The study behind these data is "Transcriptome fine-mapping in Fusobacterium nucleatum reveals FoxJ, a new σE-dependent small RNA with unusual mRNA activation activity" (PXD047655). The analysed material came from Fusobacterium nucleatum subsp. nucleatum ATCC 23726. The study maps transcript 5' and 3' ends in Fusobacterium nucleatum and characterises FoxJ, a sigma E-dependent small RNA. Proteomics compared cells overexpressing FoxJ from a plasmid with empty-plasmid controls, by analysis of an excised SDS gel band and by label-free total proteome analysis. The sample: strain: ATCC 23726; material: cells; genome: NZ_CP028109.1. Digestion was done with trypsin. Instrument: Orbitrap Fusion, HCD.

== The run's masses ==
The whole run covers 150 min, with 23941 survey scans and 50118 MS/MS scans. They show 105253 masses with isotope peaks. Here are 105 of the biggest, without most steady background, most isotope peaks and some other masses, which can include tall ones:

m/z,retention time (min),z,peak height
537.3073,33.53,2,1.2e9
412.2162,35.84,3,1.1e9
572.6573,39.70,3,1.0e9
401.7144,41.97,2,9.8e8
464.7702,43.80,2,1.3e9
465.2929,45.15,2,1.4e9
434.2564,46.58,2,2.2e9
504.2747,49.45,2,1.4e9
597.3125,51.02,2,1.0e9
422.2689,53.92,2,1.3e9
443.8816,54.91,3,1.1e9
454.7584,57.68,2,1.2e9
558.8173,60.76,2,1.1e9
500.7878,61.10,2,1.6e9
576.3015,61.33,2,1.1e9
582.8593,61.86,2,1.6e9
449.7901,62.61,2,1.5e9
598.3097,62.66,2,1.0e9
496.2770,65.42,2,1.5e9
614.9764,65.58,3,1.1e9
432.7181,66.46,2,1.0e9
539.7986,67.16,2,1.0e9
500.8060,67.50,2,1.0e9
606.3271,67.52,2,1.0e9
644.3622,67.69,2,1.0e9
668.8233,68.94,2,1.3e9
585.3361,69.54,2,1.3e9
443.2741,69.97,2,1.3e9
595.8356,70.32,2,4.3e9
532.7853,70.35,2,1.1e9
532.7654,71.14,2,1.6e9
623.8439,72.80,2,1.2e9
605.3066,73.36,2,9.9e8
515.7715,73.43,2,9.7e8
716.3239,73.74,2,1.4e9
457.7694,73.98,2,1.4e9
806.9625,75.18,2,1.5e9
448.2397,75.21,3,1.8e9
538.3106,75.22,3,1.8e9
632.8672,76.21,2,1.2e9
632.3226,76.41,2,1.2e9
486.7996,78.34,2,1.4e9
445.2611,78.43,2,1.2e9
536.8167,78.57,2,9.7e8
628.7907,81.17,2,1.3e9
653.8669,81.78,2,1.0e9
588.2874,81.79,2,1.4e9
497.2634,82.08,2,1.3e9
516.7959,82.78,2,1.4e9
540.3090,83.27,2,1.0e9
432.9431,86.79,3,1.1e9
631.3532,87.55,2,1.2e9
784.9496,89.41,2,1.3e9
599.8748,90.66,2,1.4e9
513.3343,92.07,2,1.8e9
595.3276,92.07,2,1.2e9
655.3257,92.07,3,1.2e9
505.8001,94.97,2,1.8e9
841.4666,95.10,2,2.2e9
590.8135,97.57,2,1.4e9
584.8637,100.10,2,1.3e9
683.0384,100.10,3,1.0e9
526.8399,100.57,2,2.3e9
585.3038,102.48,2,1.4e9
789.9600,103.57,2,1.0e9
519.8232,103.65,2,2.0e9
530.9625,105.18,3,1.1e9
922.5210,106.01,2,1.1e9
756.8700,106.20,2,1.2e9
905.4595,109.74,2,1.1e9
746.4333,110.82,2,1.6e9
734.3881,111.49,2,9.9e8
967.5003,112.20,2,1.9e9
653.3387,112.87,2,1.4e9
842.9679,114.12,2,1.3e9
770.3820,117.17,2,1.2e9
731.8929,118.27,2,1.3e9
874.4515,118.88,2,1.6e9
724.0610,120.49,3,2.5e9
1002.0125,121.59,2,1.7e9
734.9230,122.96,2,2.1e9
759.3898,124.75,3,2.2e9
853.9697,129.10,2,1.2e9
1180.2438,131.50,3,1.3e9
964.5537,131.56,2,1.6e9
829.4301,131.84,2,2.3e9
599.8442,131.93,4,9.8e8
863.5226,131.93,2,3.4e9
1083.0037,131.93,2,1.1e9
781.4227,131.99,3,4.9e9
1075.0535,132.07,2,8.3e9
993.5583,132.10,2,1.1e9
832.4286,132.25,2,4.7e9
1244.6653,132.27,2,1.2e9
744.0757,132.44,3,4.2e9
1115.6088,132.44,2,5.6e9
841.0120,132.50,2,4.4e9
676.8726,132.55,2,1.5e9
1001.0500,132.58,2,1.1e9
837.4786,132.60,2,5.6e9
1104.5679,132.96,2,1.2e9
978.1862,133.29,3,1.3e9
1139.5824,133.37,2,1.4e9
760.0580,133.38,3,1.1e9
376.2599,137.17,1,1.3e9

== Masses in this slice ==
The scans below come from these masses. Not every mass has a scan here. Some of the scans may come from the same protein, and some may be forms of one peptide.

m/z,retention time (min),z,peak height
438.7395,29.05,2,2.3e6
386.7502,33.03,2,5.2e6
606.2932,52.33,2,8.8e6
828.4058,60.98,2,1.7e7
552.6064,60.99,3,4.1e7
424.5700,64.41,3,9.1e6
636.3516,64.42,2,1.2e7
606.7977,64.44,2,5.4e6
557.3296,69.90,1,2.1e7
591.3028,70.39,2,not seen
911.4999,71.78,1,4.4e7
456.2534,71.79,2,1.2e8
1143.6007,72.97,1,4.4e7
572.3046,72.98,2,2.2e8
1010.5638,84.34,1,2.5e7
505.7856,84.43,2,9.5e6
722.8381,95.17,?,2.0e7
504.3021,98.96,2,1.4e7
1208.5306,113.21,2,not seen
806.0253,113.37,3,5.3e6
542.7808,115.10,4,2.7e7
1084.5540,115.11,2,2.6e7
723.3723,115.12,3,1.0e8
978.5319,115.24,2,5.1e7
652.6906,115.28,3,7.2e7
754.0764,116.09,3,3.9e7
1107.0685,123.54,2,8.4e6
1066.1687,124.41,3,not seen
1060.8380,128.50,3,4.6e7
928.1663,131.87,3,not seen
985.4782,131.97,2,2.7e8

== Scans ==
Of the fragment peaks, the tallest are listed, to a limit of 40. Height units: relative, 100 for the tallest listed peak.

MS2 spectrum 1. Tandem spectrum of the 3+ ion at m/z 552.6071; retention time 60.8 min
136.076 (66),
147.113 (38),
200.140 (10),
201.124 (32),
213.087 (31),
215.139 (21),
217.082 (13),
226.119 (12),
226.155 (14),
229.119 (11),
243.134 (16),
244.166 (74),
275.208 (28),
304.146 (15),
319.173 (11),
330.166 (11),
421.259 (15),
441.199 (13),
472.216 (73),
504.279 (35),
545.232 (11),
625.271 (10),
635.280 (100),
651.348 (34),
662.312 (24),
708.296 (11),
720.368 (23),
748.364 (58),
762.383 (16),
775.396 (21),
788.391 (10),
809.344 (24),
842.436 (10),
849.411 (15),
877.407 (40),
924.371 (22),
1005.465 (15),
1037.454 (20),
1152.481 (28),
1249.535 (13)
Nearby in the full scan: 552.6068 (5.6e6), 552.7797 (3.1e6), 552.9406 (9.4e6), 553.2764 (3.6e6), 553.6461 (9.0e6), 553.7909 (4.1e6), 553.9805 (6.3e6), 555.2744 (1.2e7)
Peptide: AREDYLEQFGGDKK
Probability correct: 0.99
From: Lysine 5,6-aminomutase alpha subunit (FN1863, Q8RHX7)
Peaks accounted for:
136.076 (66) imm Y,
147.113 (38) y1,
200.140 (10) ?,
201.124 (32) ?,
213.087 (31) ?,
215.139 (21) internal LE-CO,
217.082 (13) ?,
226.119 (12) ?,
226.155 (14) ?,
229.119 (11) ?,
243.134 (16) internal LE,
244.166 (74) ?,
275.208 (28) y2,
304.146 (15) ?,
319.173 (11) ?,
330.166 (11) ?,
421.259 (15) ?,
441.199 (13) ?,
472.216 (73) b4,
504.279 (35) y5,
545.232 (11) ?,
625.271 (10) ?,
635.280 (100) b5,
651.348 (34) y6,
662.312 (24) ?,
708.296 (11) ?,
720.368 (23) a6,
748.364 (58) b6,
762.383 (16) y7-NH3,
775.396 (21) ?,
788.391 (10) ?,
809.344 (24) ?,
842.436 (10) ?,
849.411 (15) a7,
877.407 (40) b7,
924.371 (22) ?,
1005.465 (15) b8,
1037.454 (20) ?,
1152.481 (28) ?,
1249.535 (13) ?

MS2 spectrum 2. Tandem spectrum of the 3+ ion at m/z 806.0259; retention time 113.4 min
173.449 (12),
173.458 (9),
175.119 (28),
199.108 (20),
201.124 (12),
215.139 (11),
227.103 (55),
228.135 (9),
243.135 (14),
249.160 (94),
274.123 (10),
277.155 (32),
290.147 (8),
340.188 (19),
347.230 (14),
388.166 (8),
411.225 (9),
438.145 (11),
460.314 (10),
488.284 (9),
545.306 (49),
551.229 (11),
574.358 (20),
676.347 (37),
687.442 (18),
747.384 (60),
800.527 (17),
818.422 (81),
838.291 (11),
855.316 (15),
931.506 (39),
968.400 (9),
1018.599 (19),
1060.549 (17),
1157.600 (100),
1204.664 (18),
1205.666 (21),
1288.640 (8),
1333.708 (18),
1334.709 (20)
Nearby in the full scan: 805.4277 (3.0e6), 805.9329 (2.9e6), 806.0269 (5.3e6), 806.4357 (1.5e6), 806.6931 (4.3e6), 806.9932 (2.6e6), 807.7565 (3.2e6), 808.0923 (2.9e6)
Peptide: LC[Carbamidomethyl]NYC[Carbamidomethyl]SGLC[Carbamidomethyl]MPEIAAMGALER
Probability correct: 0.99
From: Lysine 5,6-aminomutase alpha subunit (FN1863, Q8RHX7)
Peaks accounted for:
173.449 (12) ?,
173.458 (9) ?,
175.119 (28) y1,
199.108 (20) internal PE-CO,
201.124 (12) ?,
215.139 (11) internal EI-CO,
227.103 (55) internal PE,
228.135 (9) ?,
243.135 (14) internal EI,
249.160 (94) ?,
274.123 (10) b2,
277.155 (32) ?,
290.147 (8) ?,
340.188 (19) internal PEI,
347.230 (14) ?,
388.166 (8) b3,
411.225 (9) internal PEIA,
438.145 (11) internal C[Carbamidomethyl]NY,
460.314 (10) ?,
488.284 (9) y4,
545.306 (49) y5,
551.229 (11) b4,
574.358 (20) ?,
676.347 (37) y6,
687.442 (18) ?,
747.384 (60) y7,
800.527 (17) ?,
818.422 (81) y8,
838.291 (11) b7-NH3,
855.316 (15) b7,
931.506 (39) y9,
968.400 (9) b8,
1018.599 (19) ?,
1060.549 (17) y10,
1157.600 (100) y11,
1204.664 (18) ?,
1205.666 (21) ?,
1288.640 (8) y12,
1333.708 (18) ?,
1334.709 (20) ?
Likely interfering peptide: YLEGESMLLNLSLK/2 at m/z 805.43, with b2 277.155, y3 347.230, y4 460.314, y5 574.358, y6 687.442, y7 800.527, y9 1018.599, y11 1204.664, y12 1333.708

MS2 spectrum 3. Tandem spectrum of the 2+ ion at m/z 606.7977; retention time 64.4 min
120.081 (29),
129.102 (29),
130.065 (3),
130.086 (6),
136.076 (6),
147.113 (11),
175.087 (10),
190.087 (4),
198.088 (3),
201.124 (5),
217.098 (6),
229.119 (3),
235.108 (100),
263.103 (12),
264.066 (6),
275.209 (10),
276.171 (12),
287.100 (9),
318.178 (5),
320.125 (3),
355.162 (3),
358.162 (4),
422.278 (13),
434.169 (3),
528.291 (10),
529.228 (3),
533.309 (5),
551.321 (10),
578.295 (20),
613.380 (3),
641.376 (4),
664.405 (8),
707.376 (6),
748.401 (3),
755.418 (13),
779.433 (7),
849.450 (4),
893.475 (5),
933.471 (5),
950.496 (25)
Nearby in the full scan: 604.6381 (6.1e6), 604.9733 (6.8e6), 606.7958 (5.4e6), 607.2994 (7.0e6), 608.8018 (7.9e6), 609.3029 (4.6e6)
Peptide: DFGNDIEFKK
Probability correct: 0.99
From: Lysine 5,6-aminomutase alpha subunit (FN1863, Q8RHX7)
Peaks accounted for:
120.081 (29) imm F,
129.102 (29) y1-H2O,
130.065 (3) ?,
130.086 (6) y1-NH3,
136.076 (6) ?,
147.113 (11) y1,
175.087 (10) ?,
190.087 (4) ?,
198.088 (3) ?,
201.124 (5) internal DI-CO,
217.098 (6) ?,
229.119 (3) internal DI,
235.108 (100) a2,
263.103 (12) b2,
264.066 (6) ?,
275.209 (10) y2,
276.171 (12) internal FK,
287.100 (9) internal GND,
318.178 (5) ?,
320.125 (3) b3,
355.162 (3) ?,
358.162 (4) internal DIE,
422.278 (13) y3,
434.169 (3) b4,
528.291 (10) ?,
529.228 (3) ?,
533.309 (5) y4-H2O,
551.321 (10) y4,
578.295 (20) ?,
613.380 (3) ?,
641.376 (4) ?,
664.405 (8) y5,
707.376 (6) ?,
748.401 (3) ?,
755.418 (13) ?,
779.433 (7) y6,
849.450 (4) ?,
893.475 (5) y7,
933.471 (5) y8-NH3,
950.496 (25) y8

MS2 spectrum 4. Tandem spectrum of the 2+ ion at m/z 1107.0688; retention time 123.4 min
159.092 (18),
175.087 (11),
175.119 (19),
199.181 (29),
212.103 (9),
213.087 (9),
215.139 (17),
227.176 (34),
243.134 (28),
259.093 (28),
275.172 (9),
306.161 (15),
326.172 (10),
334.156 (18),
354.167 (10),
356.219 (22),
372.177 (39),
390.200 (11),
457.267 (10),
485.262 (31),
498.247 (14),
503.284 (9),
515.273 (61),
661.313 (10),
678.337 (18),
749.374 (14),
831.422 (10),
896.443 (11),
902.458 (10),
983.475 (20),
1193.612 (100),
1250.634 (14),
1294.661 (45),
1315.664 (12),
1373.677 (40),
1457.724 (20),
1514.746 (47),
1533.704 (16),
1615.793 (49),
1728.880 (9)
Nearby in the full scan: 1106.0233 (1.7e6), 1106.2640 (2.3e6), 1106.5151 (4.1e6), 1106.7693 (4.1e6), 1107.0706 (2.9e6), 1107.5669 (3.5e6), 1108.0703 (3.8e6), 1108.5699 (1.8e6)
Peptide: ILEEITGYTPISFAYPWGR
Probability correct: 0.99
From: Polysaccharide deacetylase (HMPREF0397_0556, D5RBH1)
Peaks accounted for:
159.092 (18) imm W,
175.087 (11) ?,
175.119 (19) y1,
199.181 (29) a2,
212.103 (9) ?,
213.087 (9) ?,
215.139 (17) internal IT,
227.176 (34) b2,
243.134 (28) internal LE,
259.093 (28) internal EE,
275.172 (9) ?,
306.161 (15) ?,
326.172 (10) ?,
334.156 (18) ?,
354.167 (10) internal LEE-H2O,
356.219 (22) b3,
372.177 (39) internal LEE,
390.200 (11) ?,
457.267 (10) a4,
485.262 (31) b4,
498.247 (14) y4-NH3,
503.284 (9) ?,
515.273 (61) y4,
661.313 (10) y5-NH3,
678.337 (18) y5,
749.374 (14) y6,
831.422 (10) ?,
896.443 (11) y7,
902.458 (10) ?,
983.475 (20) y8,
1193.612 (100) y10,
1250.634 (14) ?,
1294.661 (45) y11,
1315.664 (12) ?,
1373.677 (40) ?,
1457.724 (20) y12,
1514.746 (47) y13,
1533.704 (16) ?,
1615.793 (49) y14,
1728.880 (9) y15

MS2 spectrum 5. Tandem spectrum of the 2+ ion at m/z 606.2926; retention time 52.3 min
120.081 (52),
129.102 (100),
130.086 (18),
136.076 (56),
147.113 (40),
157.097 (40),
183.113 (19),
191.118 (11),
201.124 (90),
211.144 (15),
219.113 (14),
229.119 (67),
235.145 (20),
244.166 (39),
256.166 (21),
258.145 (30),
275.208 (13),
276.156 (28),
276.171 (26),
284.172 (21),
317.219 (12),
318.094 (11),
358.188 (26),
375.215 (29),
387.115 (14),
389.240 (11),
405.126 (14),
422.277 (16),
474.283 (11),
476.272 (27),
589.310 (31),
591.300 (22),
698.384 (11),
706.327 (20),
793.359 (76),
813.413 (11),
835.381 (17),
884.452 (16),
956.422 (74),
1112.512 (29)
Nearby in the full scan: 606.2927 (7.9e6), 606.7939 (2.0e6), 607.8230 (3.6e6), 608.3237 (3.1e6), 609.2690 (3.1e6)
Peptide: VGVYSDDSIEK
Probability correct: 0.99
From: Polysaccharide deacetylase (HMPREF0397_0556, D5RBH1)
Peaks accounted for:
120.081 (52) ?,
129.102 (100) a2,
130.086 (18) y1-NH3,
136.076 (56) imm Y,
147.113 (40) y1,
157.097 (40) b2,
183.113 (19) internal SI-H2O,
191.118 (11) ?,
201.124 (90) internal SI,
211.144 (15) ?,
219.113 (14) ?,
229.119 (67) ?,
235.145 (20) ?,
244.166 (39) ?,
256.166 (21) b3,
258.145 (30) y2-H2O,
275.208 (13) ?,
276.156 (28) y2,
276.171 (26) ?,
284.172 (21) ?,
317.219 (12) ?,
318.094 (11) internal SDD,
358.188 (26) ?,
375.215 (29) ?,
387.115 (14) ?,
389.240 (11) y3,
405.126 (14) internal SDDS,
422.277 (16) ?,
474.283 (11) ?,
476.272 (27) y4,
589.310 (31) ?,
591.300 (22) y5,
698.384 (11) ?,
706.327 (20) y6,
793.359 (76) y7,
813.413 (11) ?,
835.381 (17) ?,
884.452 (16) ?,
956.422 (74) y8,
1112.512 (29) y10

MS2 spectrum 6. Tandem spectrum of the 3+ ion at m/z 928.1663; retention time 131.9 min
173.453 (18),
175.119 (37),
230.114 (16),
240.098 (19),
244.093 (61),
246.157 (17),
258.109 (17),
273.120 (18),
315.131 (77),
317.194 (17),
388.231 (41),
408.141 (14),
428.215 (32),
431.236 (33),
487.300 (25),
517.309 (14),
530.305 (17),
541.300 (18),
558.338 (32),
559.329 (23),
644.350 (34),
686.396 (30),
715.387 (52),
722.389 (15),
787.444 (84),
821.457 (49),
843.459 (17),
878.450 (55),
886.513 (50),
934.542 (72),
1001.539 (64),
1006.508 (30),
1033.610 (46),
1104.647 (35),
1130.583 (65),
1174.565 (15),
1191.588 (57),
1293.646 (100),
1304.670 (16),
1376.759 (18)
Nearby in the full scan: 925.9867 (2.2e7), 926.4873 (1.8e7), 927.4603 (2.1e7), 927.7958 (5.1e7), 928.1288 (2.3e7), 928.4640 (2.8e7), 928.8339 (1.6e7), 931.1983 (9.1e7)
Peptide: KGPYIYVIVATGNIYEDVTQAVAAAR
Probability correct: 0.99
From: Lysine 5,6-aminomutase alpha subunit (FN1863, Q8RHX7)
Peaks accounted for:
173.453 (18) ?,
175.119 (37) y1,
230.114 (16) internal TQ,
240.098 (19) ?,
244.093 (61) ?,
246.157 (17) y2,
258.109 (17) ?,
273.120 (18) internal TGN,
315.131 (77) ?,
317.194 (17) y3,
388.231 (41) y4,
408.141 (14) internal YED,
428.215 (32) ?,
431.236 (33) ?,
487.300 (25) y5,
517.309 (14) b9(2+),
530.305 (17) ?,
541.300 (18) ?,
558.338 (32) y6,
559.329 (23) b5,
644.350 (34) ?,
686.396 (30) y7,
715.387 (52) ?,
722.389 (15) b6,
787.444 (84) y8,
821.457 (49) b7,
843.459 (17) ?,
878.450 (55) ?,
886.513 (50) y9,
934.542 (72) b8,
1001.539 (64) y10,
1006.508 (30) ?,
1033.610 (46) b9,
1104.647 (35) b10,
1130.583 (65) y11,
1174.565 (15) ?,
1191.588 (57) ?,
1293.646 (100) y12,
1304.670 (16) ?,
1376.759 (18) b13

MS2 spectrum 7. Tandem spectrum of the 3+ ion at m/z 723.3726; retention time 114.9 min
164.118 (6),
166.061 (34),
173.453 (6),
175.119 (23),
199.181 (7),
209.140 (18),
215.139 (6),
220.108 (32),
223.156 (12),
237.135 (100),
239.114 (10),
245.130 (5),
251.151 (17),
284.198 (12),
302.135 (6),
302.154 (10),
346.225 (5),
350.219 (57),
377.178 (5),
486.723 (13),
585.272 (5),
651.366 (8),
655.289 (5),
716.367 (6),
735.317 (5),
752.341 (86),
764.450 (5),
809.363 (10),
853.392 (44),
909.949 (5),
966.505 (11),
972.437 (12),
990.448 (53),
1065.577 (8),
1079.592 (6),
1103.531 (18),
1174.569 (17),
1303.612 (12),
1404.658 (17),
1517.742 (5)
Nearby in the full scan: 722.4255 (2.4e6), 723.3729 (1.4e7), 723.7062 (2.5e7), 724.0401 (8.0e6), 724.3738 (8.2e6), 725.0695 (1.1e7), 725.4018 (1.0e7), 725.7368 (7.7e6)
Peptide: VHLLGMLTEAIHTPFMSDR
Probability correct: 0.99
From: Lysine 5,6-aminomutase alpha subunit (FN1863, Q8RHX7)
Peaks accounted for:
164.118 (6) ?,
166.061 (34) ?,
173.453 (6) ?,
175.119 (23) y1,
199.181 (7) ?,
209.140 (18) a2,
215.139 (6) internal LT,
220.108 (32) ?,
223.156 (12) internal HL-CO,
237.135 (100) b2,
239.114 (10) internal HT,
245.130 (5) internal PF,
251.151 (17) internal HL,
284.198 (12) internal LLG,
302.135 (6) internal TEA,
302.154 (10) internal LGM,
346.225 (5) ?,
350.219 (57) b3,
377.178 (5) y3,
486.723 (13) y8-H2O(2+),
585.272 (5) ?,
651.366 (8) b6,
655.289 (5) y5,
716.367 (6) ?,
735.317 (5) y6-NH3,
752.341 (86) y6,
764.450 (5) b7,
809.363 (10) ?,
853.392 (44) y7,
909.949 (5) y16(2+),
966.505 (11) ?,
972.437 (12) y8-H2O,
990.448 (53) y8,
1065.577 (8) b10,
1079.592 (6) ?,
1103.531 (18) y9,
1174.569 (17) y10,
1303.612 (12) y11,
1404.658 (17) y12,
1517.742 (5) y13

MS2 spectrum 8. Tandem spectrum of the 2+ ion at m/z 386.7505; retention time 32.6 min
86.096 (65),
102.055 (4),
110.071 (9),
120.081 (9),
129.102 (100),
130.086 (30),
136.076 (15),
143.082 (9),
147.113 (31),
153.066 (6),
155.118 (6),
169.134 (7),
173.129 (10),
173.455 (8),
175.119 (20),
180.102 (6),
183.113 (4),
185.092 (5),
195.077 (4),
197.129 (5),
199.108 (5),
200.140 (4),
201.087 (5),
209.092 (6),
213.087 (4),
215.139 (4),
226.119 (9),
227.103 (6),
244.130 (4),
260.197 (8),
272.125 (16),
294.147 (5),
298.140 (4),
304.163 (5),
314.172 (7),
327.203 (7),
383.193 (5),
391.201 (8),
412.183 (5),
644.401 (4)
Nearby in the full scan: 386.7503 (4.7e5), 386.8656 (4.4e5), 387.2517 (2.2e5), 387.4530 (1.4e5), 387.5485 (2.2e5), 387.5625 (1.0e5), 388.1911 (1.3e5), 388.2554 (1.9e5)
Peptide: KAAELLK
Probability correct: 0.98
From: Lysine 5,6-aminomutase alpha subunit (FN1863, Q8RHX7)
Peaks accounted for:
86.096 (65) imm L/I,
102.055 (4) imm E,
110.071 (9) ?,
120.081 (9) ?,
129.102 (100) y1-H2O,
130.086 (30) y1-NH3,
136.076 (15) ?,
143.082 (9) ?,
147.113 (31) y1,
153.066 (6) ?,
155.118 (6) ?,
169.134 (7) ?,
173.129 (10) ?,
173.455 (8) ?,
175.119 (20) ?,
180.102 (6) ?,
183.113 (4) b2-NH3,
185.092 (5) ?,
195.077 (4) ?,
197.129 (5) ?,
199.108 (5) ?,
200.140 (4) b2,
201.087 (5) ?,
209.092 (6) ?,
213.087 (4) ?,
215.139 (4) ?,
226.119 (9) ?,
227.103 (6) ?,
244.130 (4) ?,
260.197 (8) y2,
272.125 (16) internal AAE,
294.147 (5) ?,
298.140 (4) ?,
304.163 (5) ?,
314.172 (7) internal AEL,
327.203 (7) ?,
383.193 (5) b4-NH3,
391.201 (8) ?,
412.183 (5) ?,
644.401 (4) y6

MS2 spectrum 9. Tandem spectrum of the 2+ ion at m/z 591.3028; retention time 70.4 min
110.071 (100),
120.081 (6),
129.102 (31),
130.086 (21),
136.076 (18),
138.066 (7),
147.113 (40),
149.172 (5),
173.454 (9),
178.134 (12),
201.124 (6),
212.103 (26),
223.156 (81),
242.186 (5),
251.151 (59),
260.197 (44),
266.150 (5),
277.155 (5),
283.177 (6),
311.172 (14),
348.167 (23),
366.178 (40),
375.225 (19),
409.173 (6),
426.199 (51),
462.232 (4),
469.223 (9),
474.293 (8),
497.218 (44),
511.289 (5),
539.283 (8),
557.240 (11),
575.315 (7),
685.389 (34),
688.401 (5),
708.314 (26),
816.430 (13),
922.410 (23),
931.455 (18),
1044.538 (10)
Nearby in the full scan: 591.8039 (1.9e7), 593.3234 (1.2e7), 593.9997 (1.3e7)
Peptide: HLDMPNVDLK
Probability correct: 0.99
From: Polysaccharide deacetylase (HMPREF0397_0556, D5RBH1)
Peaks accounted for:
110.071 (100) imm H,
120.081 (6) ?,
129.102 (31) y1-H2O,
130.086 (21) y1-NH3,
136.076 (18) ?,
138.066 (7) ?,
147.113 (40) y1,
149.172 (5) ?,
173.454 (9) ?,
178.134 (12) ?,
201.124 (6) ?,
212.103 (26) internal PN,
223.156 (81) a2,
242.186 (5) y2-H2O,
251.151 (59) b2,
260.197 (44) y2,
266.150 (5) ?,
277.155 (5) ?,
283.177 (6) ?,
311.172 (14) internal PNV,
348.167 (23) b3-H2O,
366.178 (40) b3,
375.225 (19) y3,
409.173 (6) ?,
426.199 (51) internal PNVD,
462.232 (4) ?,
469.223 (9) a4,
474.293 (8) y4,
497.218 (44) b4,
511.289 (5) ?,
539.283 (8) internal PNVDL,
557.240 (11) ?,
575.315 (7) ?,
685.389 (34) y6,
688.401 (5) ?,
708.314 (26) b6,
816.430 (13) y7,
922.410 (23) b8,
931.455 (18) y8,
1044.538 (10) y9

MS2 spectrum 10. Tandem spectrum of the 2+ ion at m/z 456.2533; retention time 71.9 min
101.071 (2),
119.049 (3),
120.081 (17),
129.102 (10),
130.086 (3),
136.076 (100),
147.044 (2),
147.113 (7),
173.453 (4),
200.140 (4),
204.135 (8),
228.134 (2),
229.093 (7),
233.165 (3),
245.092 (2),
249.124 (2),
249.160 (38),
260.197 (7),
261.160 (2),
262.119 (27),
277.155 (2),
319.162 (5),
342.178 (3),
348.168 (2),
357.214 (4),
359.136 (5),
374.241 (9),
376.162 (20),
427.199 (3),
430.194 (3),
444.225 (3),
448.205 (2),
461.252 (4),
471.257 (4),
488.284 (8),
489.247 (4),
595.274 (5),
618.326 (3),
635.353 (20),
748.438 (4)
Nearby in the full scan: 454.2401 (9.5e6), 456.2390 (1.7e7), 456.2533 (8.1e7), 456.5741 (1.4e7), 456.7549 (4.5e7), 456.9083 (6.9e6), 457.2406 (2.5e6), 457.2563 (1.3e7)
Peptide: YIFNNLK
Probability correct: 0.95
Lower-ranked matches: YIFNNIK (0.05)
From: Lysine 5,6-aminomutase alpha subunit (FN1863, Q8RHX7)
Peaks accounted for under the best match:
101.071 (2) ?,
119.049 (3) ?,
120.081 (17) imm F,
129.102 (10) y1-H2O,
130.086 (3) y1-NH3,
136.076 (100) imm Y,
147.044 (2) ?,
147.113 (7) y1,
173.453 (4) ?,
200.140 (4) internal NL-CO,
204.135 (8) ?,
228.134 (2) internal NL,
229.093 (7) internal NN,
233.165 (3) internal IF-CO,
245.092 (2) ?,
249.124 (2) ?,
249.160 (38) a2,
260.197 (7) y2,
261.160 (2) internal IF,
262.119 (27) internal FN,
277.155 (2) b2,
319.162 (5) ?,
342.178 (3) internal NNL,
348.168 (2) ?,
357.214 (4) y3-NH3,
359.136 (5) ?,
374.241 (9) y3,
376.162 (20) internal FNN,
427.199 (3) ?,
430.194 (3) ?,
444.225 (3) ?,
448.205 (2) ?,
461.252 (4) ?,
471.257 (4) y4-NH3,
488.284 (8) y4,
489.247 (4) internal IFNN,
595.274 (5) ?,
618.326 (3) y5-NH3,
635.353 (20) y5,
748.438 (4) y6

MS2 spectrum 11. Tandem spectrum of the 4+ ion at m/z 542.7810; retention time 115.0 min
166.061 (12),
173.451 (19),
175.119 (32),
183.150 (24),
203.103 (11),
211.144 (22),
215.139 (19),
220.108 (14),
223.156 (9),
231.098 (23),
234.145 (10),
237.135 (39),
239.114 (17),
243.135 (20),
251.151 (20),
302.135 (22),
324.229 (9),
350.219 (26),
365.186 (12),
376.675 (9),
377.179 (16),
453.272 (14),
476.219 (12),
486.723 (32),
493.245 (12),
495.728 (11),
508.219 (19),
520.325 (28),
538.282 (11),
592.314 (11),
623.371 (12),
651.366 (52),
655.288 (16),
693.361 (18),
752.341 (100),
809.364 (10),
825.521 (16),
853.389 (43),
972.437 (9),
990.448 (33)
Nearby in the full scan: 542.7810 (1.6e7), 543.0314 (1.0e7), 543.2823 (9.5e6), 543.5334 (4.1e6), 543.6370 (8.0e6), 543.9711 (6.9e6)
Same neutral mass as scan 7, at another charge and at about the same time. Recurring here: scan 7's b3, b6, y1, y3, y5, y6, y7 and y8.
Peptide: VHLLGMLTEAIHTPFMSDR
Probability correct: 0.99
From: Lysine 5,6-aminomutase alpha subunit (FN1863, Q8RHX7)
Peaks accounted for:
166.061 (12) ?,
173.451 (19) ?,
175.119 (32) y1,
183.150 (24) ?,
203.103 (11) internal TE-CO,
211.144 (22) ?,
215.139 (19) internal LT,
220.108 (14) ?,
223.156 (9) internal HL-CO,
231.098 (23) internal TE,
234.145 (10) ?,
237.135 (39) b2,
239.114 (17) internal HT,
243.135 (20) ?,
251.151 (20) internal HL,
302.135 (22) internal TEA,
324.229 (9) ?,
350.219 (26) b3,
365.186 (12) ?,
376.675 (9) y6(2+),
377.179 (16) y3,
453.272 (14) ?,
476.219 (12) ?,
486.723 (32) y8-H2O(2+),
493.245 (12) ?,
495.728 (11) y8(2+),
508.219 (19) y4,
520.325 (28) b5,
538.282 (11) precursor-H2O(4+),
592.314 (11) ?,
623.371 (12) a6,
651.366 (52) b6,
655.288 (16) y5,
693.361 (18) ?,
752.341 (100) y6,
809.364 (10) ?,
825.521 (16) ?,
853.389 (43) y7,
972.437 (9) y8-H2O,
990.448 (33) y8

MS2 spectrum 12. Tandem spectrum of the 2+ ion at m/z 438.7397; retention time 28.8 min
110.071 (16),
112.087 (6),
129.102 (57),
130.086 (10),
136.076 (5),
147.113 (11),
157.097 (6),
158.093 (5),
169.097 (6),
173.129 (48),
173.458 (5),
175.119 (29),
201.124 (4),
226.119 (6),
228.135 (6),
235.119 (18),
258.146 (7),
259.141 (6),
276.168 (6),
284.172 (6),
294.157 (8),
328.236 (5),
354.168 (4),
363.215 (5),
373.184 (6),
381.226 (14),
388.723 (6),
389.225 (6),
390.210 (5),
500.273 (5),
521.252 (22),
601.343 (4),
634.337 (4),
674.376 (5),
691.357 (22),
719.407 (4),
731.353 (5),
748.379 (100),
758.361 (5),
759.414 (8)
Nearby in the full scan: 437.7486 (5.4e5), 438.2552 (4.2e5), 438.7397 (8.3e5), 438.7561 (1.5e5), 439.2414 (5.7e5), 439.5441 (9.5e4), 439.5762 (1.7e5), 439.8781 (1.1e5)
Peptide: KGGIMNTR
Probability correct: 0.99
From: Lysine 5,6-aminomutase alpha subunit (FN1863, Q8RHX7)
Peaks accounted for:
110.071 (16) ?,
112.087 (6) imm R-NH3,
129.102 (57) ?,
130.086 (10) ?,
136.076 (5) ?,
147.113 (11) ?,
157.097 (6) ?,
158.093 (5) y1-NH3,
169.097 (6) b2-NH3,
173.129 (48) ?,
173.458 (5) ?,
175.119 (29) y1,
201.124 (4) ?,
226.119 (6) b3-NH3,
228.135 (6) internal GGI,
235.119 (18) ?,
258.146 (7) ?,
259.141 (6) y2-NH3,
276.168 (6) y2,
284.172 (6) ?,
294.157 (8) ?,
328.236 (5) ?,
354.168 (4) ?,
363.215 (5) ?,
373.184 (6) y3-NH3,
381.226 (14) ?,
388.723 (6) ?,
389.225 (6) ?,
390.210 (5) y3,
500.273 (5) ?,
521.252 (22) y4,
601.343 (4) ?,
634.337 (4) y5,
674.376 (5) ?,
691.357 (22) y6,
719.407 (4) ?,
731.353 (5) y7-NH3,
748.379 (100) y7,
758.361 (5) ?,
759.414 (8) ?

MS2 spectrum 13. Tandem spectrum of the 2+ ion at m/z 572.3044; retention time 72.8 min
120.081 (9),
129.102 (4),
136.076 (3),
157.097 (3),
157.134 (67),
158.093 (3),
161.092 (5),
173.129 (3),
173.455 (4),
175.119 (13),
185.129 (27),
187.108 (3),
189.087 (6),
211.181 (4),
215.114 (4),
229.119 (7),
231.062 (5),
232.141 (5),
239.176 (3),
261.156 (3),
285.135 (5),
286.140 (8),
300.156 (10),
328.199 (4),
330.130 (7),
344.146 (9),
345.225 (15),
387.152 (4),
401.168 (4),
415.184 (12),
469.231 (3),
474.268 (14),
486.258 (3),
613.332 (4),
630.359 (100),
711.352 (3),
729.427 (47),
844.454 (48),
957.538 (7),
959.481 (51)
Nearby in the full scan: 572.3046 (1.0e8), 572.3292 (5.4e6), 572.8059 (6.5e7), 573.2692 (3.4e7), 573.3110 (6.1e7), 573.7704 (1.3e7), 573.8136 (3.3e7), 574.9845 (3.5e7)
Peptide: ALDDVGVELGR
Probability correct: 0.99
From: Lysine 5,6-aminomutase alpha subunit (FN1863, Q8RHX7)
Peaks accounted for:
120.081 (9) ?,
129.102 (4) internal VG-CO,
136.076 (3) ?,
157.097 (3) internal VG,
157.134 (67) a2,
158.093 (3) y1-NH3,
161.092 (5) ?,
173.129 (3) ?,
173.455 (4) ?,
175.119 (13) y1,
185.129 (27) b2,
187.108 (3) ?,
189.087 (6) ?,
211.181 (4) ?,
215.114 (4) y2-NH3,
229.119 (7) internal LD,
231.062 (5) internal DD,
232.141 (5) y2,
239.176 (3) ?,
261.156 (3) ?,
285.135 (5) ?,
286.140 (8) internal GVE,
300.156 (10) b3,
328.199 (4) y3-NH3,
330.130 (7) internal DDV,
344.146 (9) internal LDD,
345.225 (15) y3,
387.152 (4) internal DDVG,
401.168 (4) ?,
415.184 (12) b4,
469.231 (3) ?,
474.268 (14) y4,
486.258 (3) ?,
613.332 (4) y6-NH3,
630.359 (100) y6,
711.352 (3) ?,
729.427 (47) y7,
844.454 (48) y8,
957.538 (7) ?,
959.481 (51) y9

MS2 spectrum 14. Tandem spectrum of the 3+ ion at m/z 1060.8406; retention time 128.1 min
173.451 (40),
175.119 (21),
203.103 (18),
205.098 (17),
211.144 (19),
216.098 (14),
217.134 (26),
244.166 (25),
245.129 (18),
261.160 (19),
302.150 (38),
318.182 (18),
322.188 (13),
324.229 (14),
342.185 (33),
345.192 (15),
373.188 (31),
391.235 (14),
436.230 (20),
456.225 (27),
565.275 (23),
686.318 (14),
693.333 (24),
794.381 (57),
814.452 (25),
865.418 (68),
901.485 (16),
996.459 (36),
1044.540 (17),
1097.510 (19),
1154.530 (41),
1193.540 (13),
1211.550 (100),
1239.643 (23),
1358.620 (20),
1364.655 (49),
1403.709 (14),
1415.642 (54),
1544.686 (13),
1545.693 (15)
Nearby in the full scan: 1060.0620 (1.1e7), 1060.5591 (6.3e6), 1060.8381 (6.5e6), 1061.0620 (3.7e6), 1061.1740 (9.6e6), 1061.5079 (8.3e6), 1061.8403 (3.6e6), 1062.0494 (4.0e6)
Peptide: TTGQSLLDFVPFGATTEGFGGTMATQENFR
Probability correct: 0.99
From: Lysine 5,6-aminomutase alpha subunit (FN1863, Q8RHX7)
Peaks accounted for:
173.451 (40) ?,
175.119 (21) y1,
203.103 (18) b2,
205.098 (17) internal FG,
211.144 (19) ?,
216.098 (14) internal QS,
217.134 (26) internal PF-CO,
244.166 (25) ?,
245.129 (18) internal PF,
261.160 (19) ?,
302.150 (38) internal PFG,
318.182 (18) ?,
322.188 (13) y2,
324.229 (14) ?,
342.185 (33) ?,
345.192 (15) ?,
373.188 (31) internal PFGA,
391.235 (14) ?,
436.230 (20) y3,
456.225 (27) ?,
565.275 (23) y4,
686.318 (14) ?,
693.333 (24) y5,
794.381 (57) y6,
814.452 (25) ?,
865.418 (68) y7,
901.485 (16) ?,
996.459 (36) y8,
1044.540 (17) b10-H2O,
1097.510 (19) y9,
1154.530 (41) y10,
1193.540 (13) y11-H2O,
1211.550 (100) y11,
1239.643 (23) ?,
1358.620 (20) y12,
1364.655 (49) ?,
1403.709 (14) ?,
1415.642 (54) y13,
1544.686 (13) y14,
1545.693 (15) y14 iso1

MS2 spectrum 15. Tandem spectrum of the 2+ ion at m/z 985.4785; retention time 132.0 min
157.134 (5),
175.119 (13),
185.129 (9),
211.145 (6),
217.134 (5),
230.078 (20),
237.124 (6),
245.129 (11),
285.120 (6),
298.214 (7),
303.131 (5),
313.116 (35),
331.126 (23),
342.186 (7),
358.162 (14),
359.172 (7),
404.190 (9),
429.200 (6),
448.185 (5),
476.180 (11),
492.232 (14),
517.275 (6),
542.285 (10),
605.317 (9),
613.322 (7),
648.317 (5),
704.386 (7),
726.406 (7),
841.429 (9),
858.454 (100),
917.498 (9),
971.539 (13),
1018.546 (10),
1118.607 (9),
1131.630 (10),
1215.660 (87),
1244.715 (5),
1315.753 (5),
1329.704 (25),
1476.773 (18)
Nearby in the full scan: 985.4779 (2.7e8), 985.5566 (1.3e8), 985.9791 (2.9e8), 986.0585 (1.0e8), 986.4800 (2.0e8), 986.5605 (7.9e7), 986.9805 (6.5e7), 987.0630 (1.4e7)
Peptide: DNTYFNPFIPLMLGGDR
Probability correct: 0.99
From: Lysine 5,6-aminomutase alpha subunit (FN1863, Q8RHX7)
Peaks accounted for:
157.134 (5) ?,
175.119 (13) y1,
185.129 (9) ?,
211.145 (6) internal IP,
217.134 (5) internal PF-CO,
230.078 (20) b2,
237.124 (6) ?,
245.129 (11) internal PF,
285.120 (6) ?,
298.214 (7) ?,
303.131 (5) a3,
313.116 (35) b3-H2O,
331.126 (23) b3,
342.186 (7) internal PLM,
358.162 (14) ?,
359.172 (7) internal FNP,
404.190 (9) y4,
429.200 (6) ?,
448.185 (5) ?,
476.180 (11) b4-H2O,
492.232 (14) ?,
517.275 (6) y5,
542.285 (10) ?,
605.317 (9) ?,
613.322 (7) ?,
648.317 (5) y6,
704.386 (7) ?,
726.406 (7) ?,
841.429 (9) y8-NH3,
858.454 (100) y8,
917.498 (9) ?,
971.539 (13) y9,
1018.546 (10) ?,
1118.607 (9) y10,
1131.630 (10) ?,
1215.660 (87) y11,
1244.715 (5) ?,
1315.753 (5) ?,
1329.704 (25) y12,
1476.773 (18) y13
Likely interfering peptide: AILEDIAILTGGVVISEEK/2 at m/z 985.56, with b2 185.129, b3 298.214, y4 492.232, b5 542.285, y5 605.317, y6 704.386, b7 726.406, y9 917.498, y10 1018.546, y11 1131.630, y12 1244.715, y13 1315.753

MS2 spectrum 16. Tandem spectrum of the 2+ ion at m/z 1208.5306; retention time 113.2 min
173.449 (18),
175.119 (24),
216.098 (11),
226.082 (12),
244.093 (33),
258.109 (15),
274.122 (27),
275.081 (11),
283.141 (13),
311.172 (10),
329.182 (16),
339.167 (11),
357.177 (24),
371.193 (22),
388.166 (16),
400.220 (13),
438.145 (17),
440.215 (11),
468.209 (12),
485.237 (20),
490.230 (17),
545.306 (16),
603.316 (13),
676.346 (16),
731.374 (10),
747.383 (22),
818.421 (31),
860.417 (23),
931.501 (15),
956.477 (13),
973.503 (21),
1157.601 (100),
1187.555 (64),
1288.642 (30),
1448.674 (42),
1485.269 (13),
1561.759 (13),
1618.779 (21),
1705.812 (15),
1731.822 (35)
Same neutral mass as scan 2, at another charge and at about the same time. Recurring here: scan 2's y1, y5, y6, y7, y8, y9, y11 and y12.
Peptide: LC[Carbamidomethyl]NYC[Carbamidomethyl]SGLC[Carbamidomethyl]MPEIAAMGALER
Probability correct: 0.99
From: Lysine 5,6-aminomutase alpha subunit (FN1863, Q8RHX7)
Peaks accounted for:
173.449 (18) ?,
175.119 (24) y1,
216.098 (11) ?,
226.082 (12) ?,
244.093 (33) ?,
258.109 (15) ?,
274.122 (27) b2,
275.081 (11) internal C[Carbamidomethyl]N,
283.141 (13) ?,
311.172 (10) ?,
329.182 (16) ?,
339.167 (11) ?,
357.177 (24) ?,
371.193 (22) internal GALE,
388.166 (16) b3,
400.220 (13) y3-NH3,
438.145 (17) internal C[Carbamidomethyl]NY,
440.215 (11) ?,
468.209 (12) ?,
485.237 (20) ?,
490.230 (17) ?,
545.306 (16) y5,
603.316 (13) ?,
676.346 (16) y6,
731.374 (10) ?,
747.383 (22) y7,
818.421 (31) y8,
860.417 (23) ?,
931.501 (15) y9,
956.477 (13) ?,
973.503 (21) ?,
1157.601 (100) y11,
1187.555 (64) ?,
1288.642 (30) y12,
1448.674 (42) y13,
1485.269 (13) ?,
1561.759 (13) y14,
1618.779 (21) y15,
1705.812 (15) y16,
1731.822 (35) ?

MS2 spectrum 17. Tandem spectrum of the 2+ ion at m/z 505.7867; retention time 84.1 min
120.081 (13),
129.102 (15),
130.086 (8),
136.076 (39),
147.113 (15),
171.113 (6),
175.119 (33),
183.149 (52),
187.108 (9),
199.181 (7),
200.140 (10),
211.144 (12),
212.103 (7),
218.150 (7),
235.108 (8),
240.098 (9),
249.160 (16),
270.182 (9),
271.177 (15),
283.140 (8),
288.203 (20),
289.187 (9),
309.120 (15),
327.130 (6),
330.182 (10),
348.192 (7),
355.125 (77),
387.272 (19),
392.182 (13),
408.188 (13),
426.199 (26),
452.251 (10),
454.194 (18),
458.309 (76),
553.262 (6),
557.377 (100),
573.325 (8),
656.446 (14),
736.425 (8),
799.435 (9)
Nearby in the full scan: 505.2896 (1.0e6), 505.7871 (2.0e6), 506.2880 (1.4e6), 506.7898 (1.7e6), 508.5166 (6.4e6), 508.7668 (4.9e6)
Peptide: [Gln->pyro-Glu]-QGADVVAVIR
Probability correct: 0.99
From: Lysine 5,6-aminomutase alpha subunit (FN1863, Q8RHX7)
Peaks accounted for:
120.081 (13) ?,
129.102 (15) ?,
130.086 (8) ?,
136.076 (39) ?,
147.113 (15) ?,
171.113 (6) internal VA,
175.119 (33) y1,
183.149 (52) ?,
187.108 (9) ?,
199.181 (7) ?,
200.140 (10) ?,
211.144 (12) ?,
212.103 (7) a3,
218.150 (7) ?,
235.108 (8) ?,
240.098 (9) b3,
249.160 (16) ?,
270.182 (9) internal VVA,
271.177 (15) y2-NH3,
283.140 (8) ?,
288.203 (20) y2,
289.187 (9) ?,
309.120 (15) ?,
327.130 (6) a4,
330.182 (10) ?,
348.192 (7) ?,
355.125 (77) b4,
387.272 (19) y3,
392.182 (13) ?,
408.188 (13) ?,
426.199 (26) a5,
452.251 (10) ?,
454.194 (18) b5,
458.309 (76) y4,
553.262 (6) b6,
557.377 (100) y5,
573.325 (8) ?,
656.446 (14) y6,
736.425 (8) ?,
799.435 (9) ?

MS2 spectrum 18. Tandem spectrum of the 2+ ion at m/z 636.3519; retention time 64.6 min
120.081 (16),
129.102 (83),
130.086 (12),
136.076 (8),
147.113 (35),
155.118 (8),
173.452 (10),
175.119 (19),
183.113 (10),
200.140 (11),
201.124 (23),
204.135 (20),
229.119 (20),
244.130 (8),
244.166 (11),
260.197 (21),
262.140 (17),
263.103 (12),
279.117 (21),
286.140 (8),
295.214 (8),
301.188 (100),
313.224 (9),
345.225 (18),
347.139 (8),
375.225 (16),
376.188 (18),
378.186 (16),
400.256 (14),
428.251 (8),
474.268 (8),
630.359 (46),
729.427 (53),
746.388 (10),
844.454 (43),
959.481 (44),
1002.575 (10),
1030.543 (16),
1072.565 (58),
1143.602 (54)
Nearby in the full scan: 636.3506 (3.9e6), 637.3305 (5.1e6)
Against scan 13, the neutral mass is about 128.10 Da heavier. The peaks in common include scan 13's y1, y3, y4, y6, y7, y8 and y9. Shifted by that mass: that scan's b2 to 313.224 (b3 here), b3 to 428.251 (b4 here).
Peptide: KALDDVGVELGR
Probability correct: 0.99
From: Lysine 5,6-aminomutase alpha subunit (FN1863, Q8RHX7)
Peaks accounted for:
120.081 (16) ?,
129.102 (83) ?,
130.086 (12) ?,
136.076 (8) ?,
147.113 (35) ?,
155.118 (8) ?,
173.452 (10) ?,
175.119 (19) y1,
183.113 (10) b2-NH3,
200.140 (11) b2,
201.124 (23) internal LD-CO,
204.135 (20) ?,
229.119 (20) internal LD,
244.130 (8) ?,
244.166 (11) ?,
260.197 (21) ?,
262.140 (17) ?,
263.103 (12) ?,
279.117 (21) ?,
286.140 (8) internal GVE,
295.214 (8) b3-H2O,
301.188 (100) ?,
313.224 (9) b3,
345.225 (18) y3,
347.139 (8) ?,
375.225 (16) ?,
376.188 (18) ?,
378.186 (16) ?,
400.256 (14) ?,
428.251 (8) b4,
474.268 (8) y4,
630.359 (46) y6,
729.427 (53) y7,
746.388 (10) ?,
844.454 (43) y8,
959.481 (44) y9,
1002.575 (10) ?,
1030.543 (16) ?,
1072.565 (58) y10,
1143.602 (54) y11
Likely interfering peptide: SGVGGGIC[Carbamidomethyl]SVVPGK/2 at m/z 637.33, with y1 147.113, y2 204.135, b3 244.130, y3 301.188, y4 400.256, y7 746.388, y11 1030.543

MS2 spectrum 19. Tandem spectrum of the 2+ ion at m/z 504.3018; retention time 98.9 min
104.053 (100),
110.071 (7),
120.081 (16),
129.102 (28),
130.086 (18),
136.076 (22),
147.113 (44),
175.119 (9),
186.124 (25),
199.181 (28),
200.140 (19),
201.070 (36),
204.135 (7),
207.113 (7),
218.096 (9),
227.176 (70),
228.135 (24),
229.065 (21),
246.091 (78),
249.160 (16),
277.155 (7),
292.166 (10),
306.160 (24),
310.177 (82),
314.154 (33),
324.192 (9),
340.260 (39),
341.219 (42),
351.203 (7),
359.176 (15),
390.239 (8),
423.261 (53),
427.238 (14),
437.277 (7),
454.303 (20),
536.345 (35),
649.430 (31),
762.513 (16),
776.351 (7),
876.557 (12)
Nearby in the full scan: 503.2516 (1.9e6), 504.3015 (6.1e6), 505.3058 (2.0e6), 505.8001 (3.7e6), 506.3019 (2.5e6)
Peptide: MNILILYK
Probability correct: 0.99
From: Polysaccharide deacetylase (HMPREF0397_0556, D5RBH1)
Peaks accounted for:
104.053 (100) imm M,
110.071 (7) ?,
120.081 (16) ?,
129.102 (28) y1-H2O,
130.086 (18) y1-NH3,
136.076 (22) imm Y,
147.113 (44) y1,
175.119 (9) ?,
186.124 (25) ?,
199.181 (28) internal IL-CO,
200.140 (19) internal NI-CO,
201.070 (36) ?,
204.135 (7) ?,
207.113 (7) ?,
218.096 (9) a2,
227.176 (70) internal IL,
228.135 (24) internal NI,
229.065 (21) b2-NH3,
246.091 (78) b2,
249.160 (16) internal LY-CO,
277.155 (7) internal LY,
292.166 (10) y2-H2O,
306.160 (24) ?,
310.177 (82) y2,
314.154 (33) ?,
324.192 (9) ?,
340.260 (39) internal ILI,
341.219 (42) internal NIL,
351.203 (7) ?,
359.176 (15) b3,
390.239 (8) internal ILY,
423.261 (53) y3,
427.238 (14) ?,
437.277 (7) ?,
454.303 (20) internal NILI,
536.345 (35) y4,
649.430 (31) y5,
762.513 (16) y6,
776.351 (7) ?,
876.557 (12) y7

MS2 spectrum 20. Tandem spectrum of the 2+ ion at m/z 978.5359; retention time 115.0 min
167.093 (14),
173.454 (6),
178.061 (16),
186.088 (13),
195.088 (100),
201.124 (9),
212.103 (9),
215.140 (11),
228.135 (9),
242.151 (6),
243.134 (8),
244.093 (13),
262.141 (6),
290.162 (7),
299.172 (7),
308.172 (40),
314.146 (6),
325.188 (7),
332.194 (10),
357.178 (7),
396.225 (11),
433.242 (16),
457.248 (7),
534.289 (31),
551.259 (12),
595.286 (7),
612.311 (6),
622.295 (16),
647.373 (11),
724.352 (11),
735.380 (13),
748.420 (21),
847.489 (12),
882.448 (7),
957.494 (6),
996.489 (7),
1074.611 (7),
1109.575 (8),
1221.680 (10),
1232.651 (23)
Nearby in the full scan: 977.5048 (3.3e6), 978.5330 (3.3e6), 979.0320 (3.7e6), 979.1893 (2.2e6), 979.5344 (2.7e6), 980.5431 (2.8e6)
Peptide: GHIQDALFNIVTITTGQK
Probability correct: 0.99
From: Lysine 5,6-aminomutase alpha subunit (FN1863, Q8RHX7)
Peaks accounted for:
167.093 (14) a2,
173.454 (6) ?,
178.061 (16) ?,
186.088 (13) internal GQ,
195.088 (100) b2,
201.124 (9) internal VT,
212.103 (9) ?,
215.140 (11) internal TI,
228.135 (9) internal NI,
242.151 (6) internal IQ,
243.134 (8) ?,
244.093 (13) internal QD,
262.141 (6) ?,
290.162 (7) b3-H2O,
299.172 (7) ?,
308.172 (40) b3,
314.146 (6) ?,
325.188 (7) ?,
332.194 (10) y3,
357.178 (7) internal IQD,
396.225 (11) ?,
433.242 (16) y4,
457.248 (7) ?,
534.289 (31) y5,
551.259 (12) b5,
595.286 (7) ?,
612.311 (6) ?,
622.295 (16) b6,
647.373 (11) y6,
724.352 (11) ?,
735.380 (13) b7,
748.420 (21) y7,
847.489 (12) y8,
882.448 (7) b8,
957.494 (6) ?,
996.489 (7) b9,
1074.611 (7) y10,
1109.575 (8) b10,
1221.680 (10) y11,
1232.651 (23) ?

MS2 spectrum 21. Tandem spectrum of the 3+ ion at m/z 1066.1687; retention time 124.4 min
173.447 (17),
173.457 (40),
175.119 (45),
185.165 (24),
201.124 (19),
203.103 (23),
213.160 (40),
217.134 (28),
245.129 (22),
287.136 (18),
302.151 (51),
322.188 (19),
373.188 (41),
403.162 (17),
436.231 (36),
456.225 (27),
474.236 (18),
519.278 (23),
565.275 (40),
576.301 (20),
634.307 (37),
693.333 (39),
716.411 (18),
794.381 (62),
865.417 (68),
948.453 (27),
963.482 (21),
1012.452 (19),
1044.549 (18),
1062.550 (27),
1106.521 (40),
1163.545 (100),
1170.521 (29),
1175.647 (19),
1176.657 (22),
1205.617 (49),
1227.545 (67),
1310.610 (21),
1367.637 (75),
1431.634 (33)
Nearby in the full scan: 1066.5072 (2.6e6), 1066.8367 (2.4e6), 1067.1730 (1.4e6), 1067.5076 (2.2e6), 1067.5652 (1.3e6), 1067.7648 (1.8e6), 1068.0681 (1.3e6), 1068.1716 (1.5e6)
Relative to scan 14, this peptide measures about 15.98 Da heavier. Recurring here: that scan's b2, y1, y2, y3, y4, y5, y6 and y7. Shifted by that mass: scan 14's y8 to 1012.452, y10 to 1170.521, y11 to 1227.545, y13 to 1431.634.
Peptide: TTGQSLLDFVPFGATTEGFGGTM[Oxidation]ATQENFR
Probability correct: 0.90
From: Lysine 5,6-aminomutase alpha subunit (FN1863, Q8RHX7)
Peaks accounted for:
173.447 (17) ?,
173.457 (40) ?,
175.119 (45) y1,
185.165 (24) ?,
201.124 (19) internal SL,
203.103 (23) b2,
213.160 (40) ?,
217.134 (28) internal PF-CO,
245.129 (22) internal PF,
287.136 (18) internal TGQ,
302.151 (51) internal PFG,
322.188 (19) y2,
373.188 (41) internal PFGA,
403.162 (17) ?,
436.231 (36) y3,
456.225 (27) ?,
474.236 (18) internal PFGAT,
519.278 (23) ?,
565.275 (40) y4,
576.301 (20) ?,
634.307 (37) ?,
693.333 (39) y5,
716.411 (18) ?,
794.381 (62) y6,
865.417 (68) y7,
948.453 (27) y8-CH4SO,
963.482 (21) b9,
1012.452 (19) y8,
1044.549 (18) ?,
1062.550 (27) b10,
1106.521 (40) y10-CH4SO,
1163.545 (100) y11-CH4SO,
1170.521 (29) y10,
1175.647 (19) ?,
1176.657 (22) ?,
1205.617 (49) ?,
1227.545 (67) y11,
1310.610 (21) y12-CH4SO,
1367.637 (75) y13-CH4SO,
1431.634 (33) y13

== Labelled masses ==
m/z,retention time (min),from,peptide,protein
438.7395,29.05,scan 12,KGGIMNTR,FN1863
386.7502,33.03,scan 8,KAAELLK,FN1863
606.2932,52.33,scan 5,VGVYSDDSIEK,Polysaccharide deacetylase (D5RBH1)
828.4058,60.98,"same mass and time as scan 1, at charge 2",AREDYLEQFGGDKK,FN1863
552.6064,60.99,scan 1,AREDYLEQFGGDKK,FN1863
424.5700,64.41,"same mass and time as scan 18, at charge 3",KALDDVGVELGR,FN1863
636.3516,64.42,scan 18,KALDDVGVELGR,FN1863
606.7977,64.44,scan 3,DFGNDIEFKK,FN1863
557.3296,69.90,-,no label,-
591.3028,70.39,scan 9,HLDMPNVDLK,Polysaccharide deacetylase (D5RBH1)
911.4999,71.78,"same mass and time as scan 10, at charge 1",YIFNNLK,FN1863
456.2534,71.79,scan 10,YIFNNLK,FN1863
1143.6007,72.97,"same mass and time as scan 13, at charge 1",ALDDVGVELGR,FN1863
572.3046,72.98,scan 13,ALDDVGVELGR,FN1863
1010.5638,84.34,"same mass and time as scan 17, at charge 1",[Gln->pyro-Glu]-QGADVVAVIR,FN1863
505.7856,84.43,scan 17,[Gln->pyro-Glu]-QGADVVAVIR,FN1863
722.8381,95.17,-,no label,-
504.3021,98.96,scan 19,MNILILYK,Polysaccharide deacetylase (D5RBH1)
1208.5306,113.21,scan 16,LC[Carbamidomethyl]NYC[Carbamidomethyl]SGLC[Carbamidomethyl]MPEIAAMGALER,FN1863
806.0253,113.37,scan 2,LC[Carbamidomethyl]NYC[Carbamidomethyl]SGLC[Carbamidomethyl]MPEIAAMGALER,FN1863
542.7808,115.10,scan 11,VHLLGMLTEAIHTPFMSDR,FN1863
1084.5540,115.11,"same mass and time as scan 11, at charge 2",VHLLGMLTEAIHTPFMSDR,FN1863
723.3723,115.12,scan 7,VHLLGMLTEAIHTPFMSDR,FN1863
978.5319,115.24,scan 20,GHIQDALFNIVTITTGQK,FN1863
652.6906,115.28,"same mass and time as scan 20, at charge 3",GHIQDALFNIVTITTGQK,FN1863
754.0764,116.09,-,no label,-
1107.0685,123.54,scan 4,ILEEITGYTPISFAYPWGR,Polysaccharide deacetylase (D5RBH1)
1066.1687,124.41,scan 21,TTGQSLLDFVPFGATTEGFGGTM[Oxidation]ATQENFR,FN1863
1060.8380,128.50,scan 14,TTGQSLLDFVPFGATTEGFGGTMATQENFR,FN1863
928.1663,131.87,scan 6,KGPYIYVIVATGNIYEDVTQAVAAAR,FN1863
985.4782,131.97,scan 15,DNTYFNPFIPLMLGGDR,FN1863

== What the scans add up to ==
- Scans 1, 2, 3, 6, 7, 8, 10, 11, 12, 13, 14, 15, 16, 17, 18, 20 and 21: 14 peptides of Lysine 5,6-aminomutase alpha subunit (FN1863, Q8RHX7). These scans cover residues 136-214, 218-229, 233-253, 385-421, 430-453, 460-466 and 502-518 of its 518 residues.
- Scans 4, 5, 9 and 19: 4 peptides of Polysaccharide deacetylase (HMPREF0397_0556, D5RBH1). These scans cover residues 1-8, 239-248, 260-278 and 315-325 of its 360 residues.